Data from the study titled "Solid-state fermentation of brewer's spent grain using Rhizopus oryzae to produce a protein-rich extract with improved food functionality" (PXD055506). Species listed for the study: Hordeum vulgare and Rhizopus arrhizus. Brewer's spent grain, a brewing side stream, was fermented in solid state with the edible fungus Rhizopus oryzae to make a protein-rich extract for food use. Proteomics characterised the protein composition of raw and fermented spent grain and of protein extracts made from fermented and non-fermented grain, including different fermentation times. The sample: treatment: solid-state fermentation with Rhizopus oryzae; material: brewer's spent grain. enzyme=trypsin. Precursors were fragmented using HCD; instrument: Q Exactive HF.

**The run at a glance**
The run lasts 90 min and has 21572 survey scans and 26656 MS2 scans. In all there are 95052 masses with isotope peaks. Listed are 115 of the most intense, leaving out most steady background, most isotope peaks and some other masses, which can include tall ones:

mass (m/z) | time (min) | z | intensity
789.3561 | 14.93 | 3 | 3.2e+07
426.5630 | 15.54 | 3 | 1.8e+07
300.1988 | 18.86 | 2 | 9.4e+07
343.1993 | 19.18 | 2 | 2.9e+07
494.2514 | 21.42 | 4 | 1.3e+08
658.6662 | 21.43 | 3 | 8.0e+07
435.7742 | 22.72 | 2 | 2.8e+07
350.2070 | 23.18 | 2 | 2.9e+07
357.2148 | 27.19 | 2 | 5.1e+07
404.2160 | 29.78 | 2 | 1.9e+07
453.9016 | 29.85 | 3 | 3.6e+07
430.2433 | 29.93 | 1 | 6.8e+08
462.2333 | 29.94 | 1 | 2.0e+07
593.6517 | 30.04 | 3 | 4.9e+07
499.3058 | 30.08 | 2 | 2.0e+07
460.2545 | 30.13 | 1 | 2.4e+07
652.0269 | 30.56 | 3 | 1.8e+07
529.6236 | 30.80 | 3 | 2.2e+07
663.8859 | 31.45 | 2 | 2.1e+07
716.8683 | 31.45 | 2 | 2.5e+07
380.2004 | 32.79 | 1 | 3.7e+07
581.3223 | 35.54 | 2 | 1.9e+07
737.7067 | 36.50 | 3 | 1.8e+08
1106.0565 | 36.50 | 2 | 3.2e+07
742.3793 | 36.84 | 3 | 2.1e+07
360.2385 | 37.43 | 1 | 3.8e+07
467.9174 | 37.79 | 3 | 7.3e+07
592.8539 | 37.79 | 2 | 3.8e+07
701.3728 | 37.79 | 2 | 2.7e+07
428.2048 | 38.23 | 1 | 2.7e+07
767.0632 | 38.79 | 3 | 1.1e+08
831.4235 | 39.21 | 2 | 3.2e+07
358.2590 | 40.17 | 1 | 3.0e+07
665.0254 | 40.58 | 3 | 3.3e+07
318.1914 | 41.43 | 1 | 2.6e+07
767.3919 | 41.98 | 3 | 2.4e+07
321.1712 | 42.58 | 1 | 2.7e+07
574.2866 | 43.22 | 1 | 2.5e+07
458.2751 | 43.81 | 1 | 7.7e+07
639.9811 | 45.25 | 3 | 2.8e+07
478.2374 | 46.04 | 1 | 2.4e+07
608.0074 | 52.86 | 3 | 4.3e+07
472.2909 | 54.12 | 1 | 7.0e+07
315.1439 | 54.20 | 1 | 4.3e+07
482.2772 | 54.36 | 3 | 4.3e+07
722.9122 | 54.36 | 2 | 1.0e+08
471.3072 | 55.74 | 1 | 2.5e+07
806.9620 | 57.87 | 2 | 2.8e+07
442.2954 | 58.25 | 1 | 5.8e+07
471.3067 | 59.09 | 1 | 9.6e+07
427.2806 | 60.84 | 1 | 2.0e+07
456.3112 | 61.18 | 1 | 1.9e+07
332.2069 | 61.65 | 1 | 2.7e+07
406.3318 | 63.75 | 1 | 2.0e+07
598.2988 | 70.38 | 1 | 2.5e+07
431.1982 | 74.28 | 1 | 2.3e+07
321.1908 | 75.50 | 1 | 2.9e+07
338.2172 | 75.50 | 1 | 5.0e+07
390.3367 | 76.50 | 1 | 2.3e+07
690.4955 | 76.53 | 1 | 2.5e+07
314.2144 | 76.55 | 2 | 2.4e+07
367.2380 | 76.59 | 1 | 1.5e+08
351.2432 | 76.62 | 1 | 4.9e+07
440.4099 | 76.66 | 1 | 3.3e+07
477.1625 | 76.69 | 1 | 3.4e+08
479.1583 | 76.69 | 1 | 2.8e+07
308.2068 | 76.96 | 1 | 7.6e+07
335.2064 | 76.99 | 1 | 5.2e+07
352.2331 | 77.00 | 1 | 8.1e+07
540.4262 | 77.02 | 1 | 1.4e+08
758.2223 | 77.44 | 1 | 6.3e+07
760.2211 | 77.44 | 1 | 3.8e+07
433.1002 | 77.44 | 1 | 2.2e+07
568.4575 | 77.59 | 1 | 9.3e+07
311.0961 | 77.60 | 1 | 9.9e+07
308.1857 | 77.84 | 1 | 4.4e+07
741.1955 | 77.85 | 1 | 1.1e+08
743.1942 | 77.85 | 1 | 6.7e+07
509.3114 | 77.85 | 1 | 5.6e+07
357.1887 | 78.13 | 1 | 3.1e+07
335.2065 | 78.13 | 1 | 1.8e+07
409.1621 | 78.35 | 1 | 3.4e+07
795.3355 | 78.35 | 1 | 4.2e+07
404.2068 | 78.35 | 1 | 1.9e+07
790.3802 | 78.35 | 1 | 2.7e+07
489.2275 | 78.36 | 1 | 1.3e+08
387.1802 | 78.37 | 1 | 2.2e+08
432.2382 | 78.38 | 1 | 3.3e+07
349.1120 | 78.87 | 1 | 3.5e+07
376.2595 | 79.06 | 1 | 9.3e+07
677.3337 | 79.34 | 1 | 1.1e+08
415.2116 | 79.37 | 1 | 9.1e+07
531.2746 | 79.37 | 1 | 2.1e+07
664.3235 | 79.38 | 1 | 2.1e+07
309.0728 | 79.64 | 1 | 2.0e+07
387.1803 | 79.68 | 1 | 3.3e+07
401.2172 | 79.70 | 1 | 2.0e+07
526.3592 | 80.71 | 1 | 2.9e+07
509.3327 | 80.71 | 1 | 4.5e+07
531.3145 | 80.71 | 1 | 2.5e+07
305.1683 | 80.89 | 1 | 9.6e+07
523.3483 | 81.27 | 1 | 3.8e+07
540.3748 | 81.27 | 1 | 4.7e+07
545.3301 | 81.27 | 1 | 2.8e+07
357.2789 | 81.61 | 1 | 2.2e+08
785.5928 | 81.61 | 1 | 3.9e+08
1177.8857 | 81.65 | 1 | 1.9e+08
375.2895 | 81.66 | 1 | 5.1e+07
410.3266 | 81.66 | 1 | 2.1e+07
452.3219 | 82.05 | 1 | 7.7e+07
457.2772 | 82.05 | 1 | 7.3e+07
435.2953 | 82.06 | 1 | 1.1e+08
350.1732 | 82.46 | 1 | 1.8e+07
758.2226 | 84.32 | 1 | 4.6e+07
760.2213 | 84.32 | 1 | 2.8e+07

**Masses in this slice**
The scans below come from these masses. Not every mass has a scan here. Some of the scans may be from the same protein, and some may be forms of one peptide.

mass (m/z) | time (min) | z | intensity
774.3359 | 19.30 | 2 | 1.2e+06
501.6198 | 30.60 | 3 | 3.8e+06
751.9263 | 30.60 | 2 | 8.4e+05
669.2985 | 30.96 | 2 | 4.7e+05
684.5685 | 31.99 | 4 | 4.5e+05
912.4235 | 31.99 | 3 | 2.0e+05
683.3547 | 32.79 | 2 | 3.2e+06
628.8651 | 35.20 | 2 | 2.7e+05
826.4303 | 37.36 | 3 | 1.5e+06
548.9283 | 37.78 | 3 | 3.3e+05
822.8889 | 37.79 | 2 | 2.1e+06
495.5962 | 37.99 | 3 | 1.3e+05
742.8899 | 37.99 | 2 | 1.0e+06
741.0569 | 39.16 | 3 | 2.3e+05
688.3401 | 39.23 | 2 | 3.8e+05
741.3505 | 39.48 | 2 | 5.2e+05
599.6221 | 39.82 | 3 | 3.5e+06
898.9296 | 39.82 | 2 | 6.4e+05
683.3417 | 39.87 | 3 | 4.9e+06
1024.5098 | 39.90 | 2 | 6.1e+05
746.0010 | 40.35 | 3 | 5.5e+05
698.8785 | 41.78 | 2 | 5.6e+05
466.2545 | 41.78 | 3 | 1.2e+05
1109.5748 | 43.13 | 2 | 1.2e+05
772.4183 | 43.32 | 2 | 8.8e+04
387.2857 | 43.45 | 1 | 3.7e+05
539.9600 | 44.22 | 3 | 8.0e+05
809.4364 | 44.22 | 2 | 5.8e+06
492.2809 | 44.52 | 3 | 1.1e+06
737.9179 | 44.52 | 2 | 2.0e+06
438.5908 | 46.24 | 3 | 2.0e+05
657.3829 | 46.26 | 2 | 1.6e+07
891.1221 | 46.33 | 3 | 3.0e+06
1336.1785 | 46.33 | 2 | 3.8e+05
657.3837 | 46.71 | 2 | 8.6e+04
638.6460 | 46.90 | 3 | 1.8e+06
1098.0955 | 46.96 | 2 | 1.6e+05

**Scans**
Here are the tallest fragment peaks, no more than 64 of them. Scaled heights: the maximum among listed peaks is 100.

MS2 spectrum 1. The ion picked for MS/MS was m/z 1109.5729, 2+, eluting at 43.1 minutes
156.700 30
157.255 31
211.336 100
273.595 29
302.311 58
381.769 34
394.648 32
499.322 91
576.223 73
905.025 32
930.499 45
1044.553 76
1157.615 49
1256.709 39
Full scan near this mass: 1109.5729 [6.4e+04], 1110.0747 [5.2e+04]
Candidate: STPAEYDVVVIGGGPGGYPAAIK
How sure: low, 60%
Could also be: none
Source protein: Dihydrolipoyl dehydrogenase (G6F51_000375, A0A9P7CHU2), if the peptide is right
Identified fragments: 499.322 -> y5 | 1044.553 -> y12 | 576.223 -> int. PAEYD | 1157.615 -> y13 | 930.499 -> y10 | 1256.709 -> y14

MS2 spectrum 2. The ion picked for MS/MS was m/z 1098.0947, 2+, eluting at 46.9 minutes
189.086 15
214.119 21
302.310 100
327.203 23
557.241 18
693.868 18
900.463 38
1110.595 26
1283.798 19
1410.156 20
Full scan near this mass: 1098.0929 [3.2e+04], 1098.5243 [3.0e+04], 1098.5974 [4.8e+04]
Candidate: NVIIATGSEVTPIPGIEIDEK
How sure: low, 60%
Could also be: none
Source protein: Dihydrolipoyl dehydrogenase (G6F51_000375, A0A9P7CHU2), if the peptide is right
Identified fragments: 900.463 -> y8 | 1110.595 -> y10 | 327.203 -> b3 | 214.119 -> b2

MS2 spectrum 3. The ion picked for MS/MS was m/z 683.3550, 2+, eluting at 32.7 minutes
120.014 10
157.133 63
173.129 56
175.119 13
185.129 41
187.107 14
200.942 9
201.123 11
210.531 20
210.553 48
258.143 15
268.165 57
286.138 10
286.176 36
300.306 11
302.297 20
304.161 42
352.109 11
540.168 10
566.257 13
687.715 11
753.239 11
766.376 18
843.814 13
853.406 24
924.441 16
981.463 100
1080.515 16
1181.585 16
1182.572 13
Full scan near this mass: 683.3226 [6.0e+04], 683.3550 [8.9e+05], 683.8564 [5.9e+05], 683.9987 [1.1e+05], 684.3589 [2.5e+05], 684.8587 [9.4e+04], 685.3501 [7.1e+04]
Candidate: AITVGASTVFDER
How sure: very high, 99%
Could also be: none
Source protein: Serine protease (G6F51_001792, A0A9P6YL81)
Identified fragments: 981.463 -> y9 | 157.133 -> a2 | 268.165 -> b3-H2O | 173.129 -> int. TV-CO | 304.161 -> y2 | 185.129 -> b2 | 286.176 -> b3 | 853.406 -> y7 | 766.376 -> y6 | 924.441 -> y8 | 1181.585 -> y11 | 258.143 -> int. TVG | 175.119 -> y1 | 566.257 -> y4 | 201.123 -> int. TV

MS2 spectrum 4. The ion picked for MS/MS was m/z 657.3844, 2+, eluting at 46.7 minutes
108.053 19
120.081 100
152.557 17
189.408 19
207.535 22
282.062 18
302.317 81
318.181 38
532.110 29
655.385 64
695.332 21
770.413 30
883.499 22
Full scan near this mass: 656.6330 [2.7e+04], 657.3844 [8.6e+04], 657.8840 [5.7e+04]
Candidate: GLFIIDPQGVVR
How sure: high, 90%
Could also be: none
Source protein: thioredoxin-dependent peroxiredoxin (G6F51_002603, A0A9P6YJJ7)
Identified fragments: 120.081 -> imm(F) | 655.385 -> y6 | 318.181 -> b3 | 770.413 -> y7 | 883.499 -> y8

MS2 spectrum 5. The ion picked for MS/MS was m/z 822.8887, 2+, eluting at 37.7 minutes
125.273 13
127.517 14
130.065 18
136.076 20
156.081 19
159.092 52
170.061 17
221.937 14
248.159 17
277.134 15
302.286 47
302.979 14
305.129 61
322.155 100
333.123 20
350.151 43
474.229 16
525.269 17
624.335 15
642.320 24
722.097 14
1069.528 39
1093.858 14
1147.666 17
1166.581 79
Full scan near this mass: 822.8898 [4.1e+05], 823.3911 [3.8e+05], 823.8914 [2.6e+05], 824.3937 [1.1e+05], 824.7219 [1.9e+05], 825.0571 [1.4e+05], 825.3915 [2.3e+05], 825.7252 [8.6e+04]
Candidate: WYEPPSNFVYNTK
How sure: very high, 99%
Could also be: none
Source protein: chitin deacetylase (G6F51_009271, A0A9P6Y4E9)
Identified fragments: 322.155 -> a2 | 1166.581 -> y10 | 159.092 -> imm(W) | 350.151 -> b2 | 1069.528 -> y9 | 642.320 -> int. PPSNFV | 136.076 -> imm(Y) | 248.159 -> y2 | 525.269 -> y4 | 624.335 -> y5

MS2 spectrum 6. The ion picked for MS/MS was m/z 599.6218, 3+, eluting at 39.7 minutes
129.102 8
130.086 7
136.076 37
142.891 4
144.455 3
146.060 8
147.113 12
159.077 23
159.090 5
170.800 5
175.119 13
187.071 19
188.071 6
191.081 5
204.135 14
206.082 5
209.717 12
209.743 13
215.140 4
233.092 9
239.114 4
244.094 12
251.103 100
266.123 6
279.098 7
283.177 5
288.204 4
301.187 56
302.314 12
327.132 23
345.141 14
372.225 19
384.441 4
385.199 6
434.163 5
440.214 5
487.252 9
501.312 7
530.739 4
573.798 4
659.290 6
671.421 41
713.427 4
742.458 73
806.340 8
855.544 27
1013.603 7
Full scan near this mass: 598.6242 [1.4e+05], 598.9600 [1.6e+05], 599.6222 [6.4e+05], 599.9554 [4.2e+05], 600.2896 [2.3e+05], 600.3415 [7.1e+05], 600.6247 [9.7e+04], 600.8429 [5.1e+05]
Candidate: DYFGAHTYELLDAPGK
How sure: high, 90%
Could also be: none
Source protein: 6-phosphogluconate dehydrogenase, decarboxylating (G6F51_005680, A0A9P6YCP7)
Identified fragments: 251.103 -> a2 | 301.187 -> y3 | 136.076 -> imm(Y) | 372.225 -> y4 | 204.135 -> y2 | 147.113 -> y1 | 487.252 -> y5 | 129.102 -> y1-H2O | 130.086 -> y1-NH3 | 279.098 -> b2 | 266.123 -> int. GAH | 283.177 -> y3-H2O | 713.427 -> y7

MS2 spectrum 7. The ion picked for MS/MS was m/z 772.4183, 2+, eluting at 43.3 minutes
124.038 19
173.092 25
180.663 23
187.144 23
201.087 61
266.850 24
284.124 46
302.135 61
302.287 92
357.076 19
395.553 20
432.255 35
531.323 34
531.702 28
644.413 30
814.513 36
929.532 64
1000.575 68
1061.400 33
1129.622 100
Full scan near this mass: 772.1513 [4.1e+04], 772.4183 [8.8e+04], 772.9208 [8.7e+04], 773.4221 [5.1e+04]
Candidate: AETIEADAVLVSIGR
How sure: very high, 99%
Could also be: none
Source protein: Dihydrolipoyl dehydrogenase (G6F51_000375, A0A9P7CHU2)
Identified fragments: 1129.622 -> y11 | 1000.575 -> y10 | 929.532 -> y9 | 201.087 -> b2 | 302.135 -> b3 | 284.124 -> b3-H2O | 814.513 -> y8 | 432.255 -> y4 | 531.323 -> y5 | 644.413 -> y6 | 173.092 -> a2

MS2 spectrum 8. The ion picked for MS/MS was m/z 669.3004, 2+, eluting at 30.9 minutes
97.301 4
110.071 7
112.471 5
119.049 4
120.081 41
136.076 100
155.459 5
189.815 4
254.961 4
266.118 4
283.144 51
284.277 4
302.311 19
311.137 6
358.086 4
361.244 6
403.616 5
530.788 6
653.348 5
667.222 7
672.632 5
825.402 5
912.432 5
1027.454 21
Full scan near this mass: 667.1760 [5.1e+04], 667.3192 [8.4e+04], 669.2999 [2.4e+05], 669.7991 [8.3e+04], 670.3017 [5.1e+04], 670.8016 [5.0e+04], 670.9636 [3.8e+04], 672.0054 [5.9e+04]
Candidate: YFDSGDYELTK
How sure: very high, 99%
Could also be: none
Source protein: mRNA stability protein (G6F51_011896, A0A9P6XY85)
Identified fragments: 136.076 -> imm(Y) | 283.144 -> a2 | 120.081 -> imm(F) | 1027.454 -> y9 | 361.244 -> y3 | 311.137 -> b2 | 825.402 -> y7 | 653.348 -> y5 | 912.432 -> y8

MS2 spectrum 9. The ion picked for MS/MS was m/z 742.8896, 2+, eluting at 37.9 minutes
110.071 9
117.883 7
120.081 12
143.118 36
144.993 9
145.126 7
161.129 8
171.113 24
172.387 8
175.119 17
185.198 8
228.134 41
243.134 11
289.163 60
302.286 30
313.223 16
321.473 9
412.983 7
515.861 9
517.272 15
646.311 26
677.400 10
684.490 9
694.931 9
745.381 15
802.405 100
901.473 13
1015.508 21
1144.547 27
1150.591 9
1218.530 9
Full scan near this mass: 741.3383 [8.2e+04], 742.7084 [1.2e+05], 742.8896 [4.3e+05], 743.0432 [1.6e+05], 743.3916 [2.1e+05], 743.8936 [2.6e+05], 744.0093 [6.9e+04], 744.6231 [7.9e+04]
Candidate: GLGLENVGVEIDNR
How sure: very high, 99%
Could also be: none
Source protein: Dihydrolipoyl dehydrogenase (G6F51_000375, A0A9P7CHU2)
Identified fragments: 802.405 -> y7 | 289.163 -> y2 | 228.134 -> b3 | 143.118 -> a2 | 1144.547 -> y10 | 646.311 -> y5 | 171.113 -> b2 | 1015.508 -> y9 | 175.119 -> y1 | 517.272 -> y4 | 745.381 -> y6 | 901.473 -> y8 | 243.134 -> int. LE

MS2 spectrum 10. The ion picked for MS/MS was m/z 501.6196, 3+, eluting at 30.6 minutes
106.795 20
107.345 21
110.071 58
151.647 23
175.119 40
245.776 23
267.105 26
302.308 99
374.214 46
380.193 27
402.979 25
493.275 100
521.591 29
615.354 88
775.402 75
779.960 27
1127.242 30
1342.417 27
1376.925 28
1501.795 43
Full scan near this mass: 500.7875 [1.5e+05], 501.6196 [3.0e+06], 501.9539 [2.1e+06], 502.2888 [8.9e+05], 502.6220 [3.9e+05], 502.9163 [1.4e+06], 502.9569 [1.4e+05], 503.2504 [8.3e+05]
Candidate: HEILPANLLQAQR
How sure: very high, 99%
Could also be: none
Source protein: 6-phosphogluconate dehydrogenase, decarboxylating (G6F51_005680, A0A9P6YCP7)
Identified fragments: 493.275 -> b4 | 615.354 -> y5 | 775.402 -> b7 | 110.071 -> imm(H) | 374.214 -> y3 | 175.119 -> y1 | 380.193 -> b3 | 267.105 -> b2

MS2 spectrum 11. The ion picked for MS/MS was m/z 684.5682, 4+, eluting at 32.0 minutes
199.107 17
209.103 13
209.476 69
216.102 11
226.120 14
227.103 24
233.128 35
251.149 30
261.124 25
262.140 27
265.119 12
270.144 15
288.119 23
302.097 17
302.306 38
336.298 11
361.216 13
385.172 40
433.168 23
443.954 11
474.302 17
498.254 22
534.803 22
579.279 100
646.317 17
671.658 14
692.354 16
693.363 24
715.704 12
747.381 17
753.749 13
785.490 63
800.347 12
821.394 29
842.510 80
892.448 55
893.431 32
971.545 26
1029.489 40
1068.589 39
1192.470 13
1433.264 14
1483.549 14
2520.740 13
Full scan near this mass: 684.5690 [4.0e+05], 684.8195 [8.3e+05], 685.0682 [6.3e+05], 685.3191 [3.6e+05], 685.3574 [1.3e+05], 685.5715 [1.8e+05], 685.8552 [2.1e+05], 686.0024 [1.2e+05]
Candidate: YPATDIHETSEGYELHAELPGYDK
How sure: high, 90%
Could also be: none
Source protein: SHSP domain-containing protein (G6F51_006439, A0A9P7CAK8)
Identified fragments: 579.279 -> y5 | 892.448 -> y8 | 385.172 -> int. PATD | 1029.489 -> y9 | 233.128 -> a2 | 821.394 -> y7 | 262.140 -> y2 | 261.124 -> b2 | 288.119 -> int. ATD | 498.254 -> int. PATDI | 692.354 -> y6 | 270.144 -> int. PAT

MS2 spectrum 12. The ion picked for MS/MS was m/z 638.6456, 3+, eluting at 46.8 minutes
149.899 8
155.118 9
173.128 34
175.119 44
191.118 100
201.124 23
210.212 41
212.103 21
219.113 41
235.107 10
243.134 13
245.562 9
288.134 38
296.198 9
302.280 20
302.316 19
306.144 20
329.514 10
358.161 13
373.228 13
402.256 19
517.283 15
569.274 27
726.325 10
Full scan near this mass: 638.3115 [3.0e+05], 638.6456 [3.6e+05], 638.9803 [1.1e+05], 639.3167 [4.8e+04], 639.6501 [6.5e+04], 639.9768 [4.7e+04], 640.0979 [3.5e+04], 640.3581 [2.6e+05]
Candidate: AFSLLEDPNFFDDARR picked at isotope +1
How sure: high, 90%
Could also be: none
Source protein: SHSP domain-containing protein (G6F51_006439, A0A9P7CAK8)
Identified fragments: 191.118 -> a2 | 175.119 -> y1 | 219.113 -> b2 | 288.134 -> b3-H2O | 173.128 -> int. SL-CO | 569.274 -> y9(2+) | 201.124 -> int. SL | 212.103 -> int. PN | 306.144 -> b3 | 402.256 -> y3 | 517.283 -> y4 | 358.161 -> int. LED | 243.134 -> int. LE | 235.107 -> int. FS

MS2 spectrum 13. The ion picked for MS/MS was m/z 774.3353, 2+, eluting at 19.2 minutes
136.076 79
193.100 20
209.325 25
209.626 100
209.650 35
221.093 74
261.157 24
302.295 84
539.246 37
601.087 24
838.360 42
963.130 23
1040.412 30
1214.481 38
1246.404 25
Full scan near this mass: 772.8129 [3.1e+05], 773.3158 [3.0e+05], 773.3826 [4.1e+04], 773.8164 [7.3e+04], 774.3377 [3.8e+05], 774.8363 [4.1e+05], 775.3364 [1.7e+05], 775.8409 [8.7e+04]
Candidate: YGLSSSDGGGQYDNK
How sure: high, 90%
Could also be: none
Source protein: Secreted protein (G6F64_002336, A0A9P7BWB2)
Identified fragments: 136.076 -> imm(Y) | 221.093 -> b2 | 838.360 -> y8 | 1214.481 -> y12 | 539.246 -> y4 | 1040.412 -> y10 | 261.157 -> y2 | 193.100 -> a2

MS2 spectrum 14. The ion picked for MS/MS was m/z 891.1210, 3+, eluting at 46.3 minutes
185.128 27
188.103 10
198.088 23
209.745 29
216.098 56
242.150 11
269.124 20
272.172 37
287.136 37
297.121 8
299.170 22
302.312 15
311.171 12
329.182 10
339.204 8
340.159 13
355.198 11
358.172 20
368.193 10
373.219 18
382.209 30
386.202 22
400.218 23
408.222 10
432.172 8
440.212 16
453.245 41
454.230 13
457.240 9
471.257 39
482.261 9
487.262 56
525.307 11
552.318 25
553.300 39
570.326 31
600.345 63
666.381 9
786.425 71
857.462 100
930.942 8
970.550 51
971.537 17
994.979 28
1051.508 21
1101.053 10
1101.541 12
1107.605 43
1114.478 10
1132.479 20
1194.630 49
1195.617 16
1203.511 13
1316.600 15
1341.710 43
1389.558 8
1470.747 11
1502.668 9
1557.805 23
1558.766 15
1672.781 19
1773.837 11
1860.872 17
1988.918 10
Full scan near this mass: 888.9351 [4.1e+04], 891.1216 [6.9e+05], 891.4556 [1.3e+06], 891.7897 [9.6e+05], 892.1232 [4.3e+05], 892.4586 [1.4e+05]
Candidate: ALNTAVIGASTDSEFSHLAWINTPR
How sure: very high, 99%
Could also be: none
Source protein: thioredoxin-dependent peroxiredoxin (G6F51_002603, A0A9P6YJJ7)
Identified fragments: 857.462 -> y7 | 786.425 -> y6 | 600.345 -> y5 | 216.098 -> int. NT | 487.262 -> y4 | 970.550 -> y8 | 1194.630 -> y10 | 1107.605 -> y9 | 1341.710 -> y11 | 453.245 -> b5-H2O | 553.300 -> b6-NH3 | 471.257 -> b5 | 287.136 -> int. NTA | 272.172 -> y2 | 570.326 -> b6 | 382.209 -> b4-H2O | 994.979 -> y18(2+) | 185.128 -> b2 | 552.318 -> b6-H2O | 400.218 -> b4 | 1557.805 -> y13 | 198.088 -> int. NT-H2O | 386.202 -> int. NTAV | 299.170 -> b3 | 1051.508 -> y19(2+) | 269.124 -> int. NTA-H2O | 1672.781 -> y14 | 373.219 -> y3 | 1860.872 -> y16 | 454.230 -> b5-NH3 | 311.171 -> int. LNT-H2O | 242.150 -> int. IGA | 1470.747 -> y12 | 1773.837 -> y15 | 1101.053 -> y20(2+) | 188.103 -> int. NT-CO | 1988.918 -> y18 | 329.182 -> int. LNT | 666.381 -> b7-NH3 | 930.942 -> y16(2+)

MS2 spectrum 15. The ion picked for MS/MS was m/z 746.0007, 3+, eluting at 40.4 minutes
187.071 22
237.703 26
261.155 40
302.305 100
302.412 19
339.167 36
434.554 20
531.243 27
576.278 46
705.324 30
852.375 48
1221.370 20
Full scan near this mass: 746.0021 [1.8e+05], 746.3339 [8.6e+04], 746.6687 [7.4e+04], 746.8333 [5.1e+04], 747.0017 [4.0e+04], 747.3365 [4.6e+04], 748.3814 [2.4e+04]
Candidate: EGLGLSHDEM(ox)AEVFEEWNK
How sure: high, 90%
Could also be: none
Source protein: 6-phosphogluconate dehydrogenase, decarboxylating (G6F51_005680, A0A9P6YCP7)
Identified fragments: 576.278 -> y4 | 261.155 -> y2 | 339.167 -> b4-H2O | 705.324 -> y5 | 187.071 -> b2

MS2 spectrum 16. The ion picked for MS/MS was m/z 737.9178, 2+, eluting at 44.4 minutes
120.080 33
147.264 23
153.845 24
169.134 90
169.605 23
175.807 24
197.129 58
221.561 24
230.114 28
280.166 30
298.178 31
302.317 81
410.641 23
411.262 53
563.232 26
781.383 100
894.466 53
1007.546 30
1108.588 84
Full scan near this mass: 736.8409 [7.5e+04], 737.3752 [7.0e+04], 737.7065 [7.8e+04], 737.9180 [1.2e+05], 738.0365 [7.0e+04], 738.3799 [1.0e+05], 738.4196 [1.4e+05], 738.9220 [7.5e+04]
Candidate: GIPVTLIGEAVYSR
How sure: high, 90%
Could also be: none
Source protein: 6-phosphogluconate dehydrogenase, decarboxylating (G6F51_005680, A0A9P6YCP7)
Identified fragments: 781.383 -> y7 | 1108.588 -> y10 | 411.262 -> int. IPVT | 894.466 -> y8 | 298.178 -> int. PVT | 1007.546 -> y9 | 280.166 -> int. PVT-H2O

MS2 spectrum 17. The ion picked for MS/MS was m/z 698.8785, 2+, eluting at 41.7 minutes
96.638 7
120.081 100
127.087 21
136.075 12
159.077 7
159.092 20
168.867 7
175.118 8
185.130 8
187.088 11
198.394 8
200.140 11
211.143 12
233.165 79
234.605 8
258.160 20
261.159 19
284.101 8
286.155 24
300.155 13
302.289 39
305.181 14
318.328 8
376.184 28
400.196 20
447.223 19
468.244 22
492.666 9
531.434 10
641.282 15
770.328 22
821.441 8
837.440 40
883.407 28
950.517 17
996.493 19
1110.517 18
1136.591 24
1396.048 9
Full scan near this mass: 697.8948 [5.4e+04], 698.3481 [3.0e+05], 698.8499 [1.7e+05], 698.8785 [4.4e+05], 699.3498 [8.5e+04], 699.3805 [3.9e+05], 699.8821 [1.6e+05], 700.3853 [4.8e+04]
Candidate: FIDALGQALYASK
How sure: very high, 99%
Could also be: none
Source protein: 6-phosphogluconate dehydrogenase, decarboxylating (G6F51_005680, A0A9P6YCP7)
Identified fragments: 120.081 -> imm(F) | 233.165 -> a2 | 837.440 -> y8 | 376.184 -> b3 | 1136.591 -> y11 | 468.244 -> y4 | 447.223 -> b4 | 261.159 -> b2 | 950.517 -> y9 | 305.181 -> y3 | 300.155 -> int. IDA | 136.075 -> imm(Y) | 159.077 -> int. AS

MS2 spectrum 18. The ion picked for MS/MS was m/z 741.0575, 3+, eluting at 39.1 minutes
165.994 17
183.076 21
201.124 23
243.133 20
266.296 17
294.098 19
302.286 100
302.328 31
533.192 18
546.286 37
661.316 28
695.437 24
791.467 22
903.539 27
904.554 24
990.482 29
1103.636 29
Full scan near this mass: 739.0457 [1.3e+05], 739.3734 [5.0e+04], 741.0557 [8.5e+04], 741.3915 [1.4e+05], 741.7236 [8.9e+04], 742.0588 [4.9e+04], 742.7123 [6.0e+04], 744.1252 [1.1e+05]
Candidate: FLRPYLLEAQTDIDAQAEK
How sure: high, 90%
Could also be: none
Source protein: Protein YOP1 (G6F51_004874, A0A9P7CCM0)
Identified fragments: 546.286 -> y5 | 1103.636 -> b9 | 990.482 -> y9 | 661.316 -> y6 | 903.539 -> b7

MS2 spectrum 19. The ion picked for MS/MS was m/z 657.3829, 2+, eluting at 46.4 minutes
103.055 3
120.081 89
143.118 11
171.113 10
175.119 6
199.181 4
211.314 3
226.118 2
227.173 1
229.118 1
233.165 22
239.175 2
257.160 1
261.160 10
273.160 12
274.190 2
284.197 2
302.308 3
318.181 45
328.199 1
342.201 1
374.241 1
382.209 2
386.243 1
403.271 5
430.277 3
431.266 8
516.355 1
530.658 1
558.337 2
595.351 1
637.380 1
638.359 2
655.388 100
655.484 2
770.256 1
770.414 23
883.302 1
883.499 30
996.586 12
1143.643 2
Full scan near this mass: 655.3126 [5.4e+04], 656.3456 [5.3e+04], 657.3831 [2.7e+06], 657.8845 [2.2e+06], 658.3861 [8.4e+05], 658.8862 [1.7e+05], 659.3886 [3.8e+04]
The same precursor as scan 4 and at about the same time. Shared peaks include scan 4's b3, y6, y7 and y8.
Candidate: GLFIIDPQGVVR
How sure: very high, 99%
Could also be: none
Source protein: thioredoxin-dependent peroxiredoxin (G6F51_002603, A0A9P6YJJ7)
Identified fragments: 655.388 -> y6 | 120.081 -> imm(F) | 318.181 -> b3 | 883.499 -> y8 | 770.414 -> y7 | 233.165 -> int. LF-CO | 996.586 -> y9 | 143.118 -> a2 | 171.113 -> b2 | 261.160 -> int. LF | 431.266 -> b4 | 175.119 -> y1 | 403.271 -> a4 | 199.181 -> int. II-CO | 430.277 -> y4 | 638.359 -> y6-NH3 | 382.209 -> int. PQGV | 1143.643 -> y10 | 558.337 -> y5 | 274.190 -> y2 | 226.118 -> int. PQ | 227.173 -> int. II | 328.199 -> y6(2+) | 257.160 -> y2-NH3 | 342.201 -> int. IID | 229.118 -> int. ID

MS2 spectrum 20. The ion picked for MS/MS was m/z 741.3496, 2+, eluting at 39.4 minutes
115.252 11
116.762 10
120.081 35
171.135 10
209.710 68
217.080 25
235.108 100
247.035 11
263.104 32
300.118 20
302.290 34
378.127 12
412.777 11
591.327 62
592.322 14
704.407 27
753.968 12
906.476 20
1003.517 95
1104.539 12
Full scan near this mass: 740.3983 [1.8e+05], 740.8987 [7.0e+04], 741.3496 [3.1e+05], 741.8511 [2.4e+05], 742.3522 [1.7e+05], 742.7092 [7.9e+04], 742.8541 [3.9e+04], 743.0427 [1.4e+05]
Candidate: DFDTPSDIPVYGR
How sure: very high, 99%
Could also be: none
Source protein: DUF1688 domain-containing protein (G6F51_006462, A0A9P6YBN9)
Identified fragments: 235.108 -> a2 | 1003.517 -> y9 | 591.327 -> y5 | 120.081 -> imm(F) | 263.104 -> b2 | 704.407 -> y6 | 217.080 -> int. DT | 300.118 -> int. PSD | 906.476 -> y8 | 378.127 -> b3

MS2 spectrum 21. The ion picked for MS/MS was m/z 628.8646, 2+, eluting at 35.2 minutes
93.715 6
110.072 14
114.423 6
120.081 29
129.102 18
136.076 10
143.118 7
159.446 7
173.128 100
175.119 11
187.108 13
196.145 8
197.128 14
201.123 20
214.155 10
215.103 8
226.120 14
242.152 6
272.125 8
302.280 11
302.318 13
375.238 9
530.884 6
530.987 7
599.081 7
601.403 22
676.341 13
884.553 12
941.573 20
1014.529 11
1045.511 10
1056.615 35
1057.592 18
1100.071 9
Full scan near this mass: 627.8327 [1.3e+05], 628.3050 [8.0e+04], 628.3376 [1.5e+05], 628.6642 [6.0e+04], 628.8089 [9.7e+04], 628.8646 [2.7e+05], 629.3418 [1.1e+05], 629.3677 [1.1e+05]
Candidate: SIDGPSVLIVTR
How sure: very high, 99%
Could also be: none
Source protein: Mannose-6-phosphate isomerase (G6F64_008097, A0A9P6X637)
Identified fragments: 173.128 -> a2 | 1056.615 -> y10 | 601.403 -> y5 | 201.123 -> b2 | 941.573 -> y9 | 187.108 -> int. SV | 884.553 -> y8 | 175.119 -> y1 | 375.238 -> y3

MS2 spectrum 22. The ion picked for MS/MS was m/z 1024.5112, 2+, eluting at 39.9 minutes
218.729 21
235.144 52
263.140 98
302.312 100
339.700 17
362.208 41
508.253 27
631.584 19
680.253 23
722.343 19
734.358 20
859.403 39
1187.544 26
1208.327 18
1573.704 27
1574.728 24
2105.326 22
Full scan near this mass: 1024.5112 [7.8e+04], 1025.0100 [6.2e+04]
Candidate: VYVIDTGINVDHVDFEGR
How sure: high, 90%
Could also be: none
Source protein: Serine protease (G6F51_001792, A0A9P6YL81)
Identified fragments: 263.140 -> b2 | 235.144 -> a2 | 362.208 -> b3 | 859.403 -> y7 | 508.253 -> y4 | 1573.704 -> y14 | 1187.544 -> y10 | 722.343 -> y6

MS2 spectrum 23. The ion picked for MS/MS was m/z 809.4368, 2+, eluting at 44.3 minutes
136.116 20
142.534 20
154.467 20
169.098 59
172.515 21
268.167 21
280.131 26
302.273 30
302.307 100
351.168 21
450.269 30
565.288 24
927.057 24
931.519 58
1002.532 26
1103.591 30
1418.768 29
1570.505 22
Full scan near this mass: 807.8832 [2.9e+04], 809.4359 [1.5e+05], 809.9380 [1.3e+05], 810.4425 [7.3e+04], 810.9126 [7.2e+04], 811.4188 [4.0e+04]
Candidate: QAPAFTAPAVVDGVFK
How sure: high, 90%
Could also be: none
Source protein: thioredoxin-dependent peroxiredoxin (G6F51_002603, A0A9P6YJJ7)
Identified fragments: 931.519 -> y9 | 450.269 -> y4 | 1103.591 -> y11 | 1418.768 -> y14 | 280.131 -> b3-NH3 | 565.288 -> y5 | 351.168 -> b4-NH3

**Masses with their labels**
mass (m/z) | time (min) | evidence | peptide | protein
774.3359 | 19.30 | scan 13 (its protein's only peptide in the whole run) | YGLSSSDGGGQYDNK | Secreted protein (A0A9P7BWB2) (rests on one peptide)
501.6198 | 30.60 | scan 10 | HEILPANLLQAQR | 6-phosphogluconate dehydrogenase, decarboxylating (A0A9P6YCP7)
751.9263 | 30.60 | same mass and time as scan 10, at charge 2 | HEILPANLLQAQR | 6-phosphogluconate dehydrogenase, decarboxylating (A0A9P6YCP7)
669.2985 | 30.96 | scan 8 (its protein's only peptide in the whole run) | YFDSGDYELTK | mRNA stability protein (A0A9P6XY85) (rests on one peptide)
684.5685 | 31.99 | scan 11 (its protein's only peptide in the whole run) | YPATDIHETSEGYELHAELPGYDK | SHSP domain-containing protein (A0A9P7CAK8) (rests on one peptide)
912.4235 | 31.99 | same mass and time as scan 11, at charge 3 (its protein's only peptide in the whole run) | YPATDIHETSEGYELHAELPGYDK | SHSP domain-containing protein (A0A9P7CAK8) (rests on one peptide)
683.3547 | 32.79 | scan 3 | AITVGASTVFDER | Serine protease (A0A9P6YL81)
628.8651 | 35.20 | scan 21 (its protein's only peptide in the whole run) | SIDGPSVLIVTR | Mannose-6-phosphate isomerase (A0A9P6X637) (rests on one peptide)
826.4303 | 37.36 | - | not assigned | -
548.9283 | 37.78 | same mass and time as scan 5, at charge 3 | WYEPPSNFVYNTK | chitin deacetylase (A0A9P6Y4E9)
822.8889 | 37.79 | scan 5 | WYEPPSNFVYNTK | chitin deacetylase (A0A9P6Y4E9)
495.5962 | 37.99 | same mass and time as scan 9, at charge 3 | GLGLENVGVEIDNR | Dihydrolipoyl dehydrogenase (A0A9P7CHU2)
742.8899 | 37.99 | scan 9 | GLGLENVGVEIDNR | Dihydrolipoyl dehydrogenase (A0A9P7CHU2)
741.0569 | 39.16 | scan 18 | FLRPYLLEAQTDIDAQAEK | Protein YOP1 (A0A9P7CCM0)
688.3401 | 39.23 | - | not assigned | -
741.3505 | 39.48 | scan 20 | DFDTPSDIPVYGR | DUF1688 domain-containing protein (A0A9P6YBN9)
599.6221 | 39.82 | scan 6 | DYFGAHTYELLDAPGK | 6-phosphogluconate dehydrogenase, decarboxylating (A0A9P6YCP7)
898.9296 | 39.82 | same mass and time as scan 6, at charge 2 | DYFGAHTYELLDAPGK | 6-phosphogluconate dehydrogenase, decarboxylating (A0A9P6YCP7)
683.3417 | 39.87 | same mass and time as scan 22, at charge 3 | VYVIDTGINVDHVDFEGR | Serine protease (A0A9P6YL81)
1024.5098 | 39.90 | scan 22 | VYVIDTGINVDHVDFEGR | Serine protease (A0A9P6YL81)
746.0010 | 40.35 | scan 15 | EGLGLSHDEM(ox)AEVFEEWNK | 6-phosphogluconate dehydrogenase, decarboxylating (A0A9P6YCP7)
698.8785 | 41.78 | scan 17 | FIDALGQALYASK | 6-phosphogluconate dehydrogenase, decarboxylating (A0A9P6YCP7)
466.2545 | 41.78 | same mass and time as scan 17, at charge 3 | FIDALGQALYASK | 6-phosphogluconate dehydrogenase, decarboxylating (A0A9P6YCP7)
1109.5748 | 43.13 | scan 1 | STPAEYDVVVIGGGPGGYPAAIK (uncertain) | Dihydrolipoyl dehydrogenase (A0A9P7CHU2), if the peptide is right
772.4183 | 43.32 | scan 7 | AETIEADAVLVSIGR | Dihydrolipoyl dehydrogenase (A0A9P7CHU2)
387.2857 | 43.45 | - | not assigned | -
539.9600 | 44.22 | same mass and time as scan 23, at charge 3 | QAPAFTAPAVVDGVFK | thioredoxin-dependent peroxiredoxin (A0A9P6YJJ7)
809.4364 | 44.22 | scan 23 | QAPAFTAPAVVDGVFK | thioredoxin-dependent peroxiredoxin (A0A9P6YJJ7)
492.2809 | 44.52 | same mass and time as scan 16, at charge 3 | GIPVTLIGEAVYSR | 6-phosphogluconate dehydrogenase, decarboxylating (A0A9P6YCP7)
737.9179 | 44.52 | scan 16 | GIPVTLIGEAVYSR | 6-phosphogluconate dehydrogenase, decarboxylating (A0A9P6YCP7)
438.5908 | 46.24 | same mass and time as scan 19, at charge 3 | GLFIIDPQGVVR | thioredoxin-dependent peroxiredoxin (A0A9P6YJJ7)
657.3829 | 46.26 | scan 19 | GLFIIDPQGVVR | thioredoxin-dependent peroxiredoxin (A0A9P6YJJ7)
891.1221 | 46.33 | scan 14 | ALNTAVIGASTDSEFSHLAWINTPR | thioredoxin-dependent peroxiredoxin (A0A9P6YJJ7)
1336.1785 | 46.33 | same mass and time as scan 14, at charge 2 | ALNTAVIGASTDSEFSHLAWINTPR | thioredoxin-dependent peroxiredoxin (A0A9P6YJJ7)
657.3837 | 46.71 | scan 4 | GLFIIDPQGVVR | thioredoxin-dependent peroxiredoxin (A0A9P6YJJ7)
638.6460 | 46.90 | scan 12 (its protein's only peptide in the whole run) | AFSLLEDPNFFDDARR picked at isotope +1 | SHSP domain-containing protein (A0A9P7CAK8) (rests on one peptide)
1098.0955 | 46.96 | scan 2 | NVIIATGSEVTPIPGIEIDEK (uncertain) | Dihydrolipoyl dehydrogenase (A0A9P7CHU2), if the peptide is right

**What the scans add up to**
- Scans 3 and 22: 2 peptides of Serine protease (G6F51_001792, A0A9P6YL81). These scans cover residues 173-190 and 325-337 of its 430 residues.
- Scans 4, 14, 19 and 23: 3 peptides of thioredoxin-dependent peroxiredoxin (G6F51_002603, A0A9P6YJJ7). These scans cover residues 8-23, 64-88 and 125-136 of its 195 residues.
- Scans 6, 10, 15, 16 and 17: 5 peptides of 6-phosphogluconate dehydrogenase, decarboxylating (G6F51_005680, A0A9P6YCP7). These scans cover residues 209-227, 277-290, 321-333 and 437-465 of its 485 residues.
- Scans 7 and 9: 2 peptides of Dihydrolipoyl dehydrogenase (G6F51_000375, A0A9P7CHU2). These scans cover residues 298-312 and 318-331 of its 506 residues. Scans 1 and 2 may belong here too.
- Scans 11 and 12: 2 peptides of SHSP domain-containing protein (G6F51_006439, A0A9P7CAK8). These scans cover residues 18-33 and 47-70 of its 172 residues.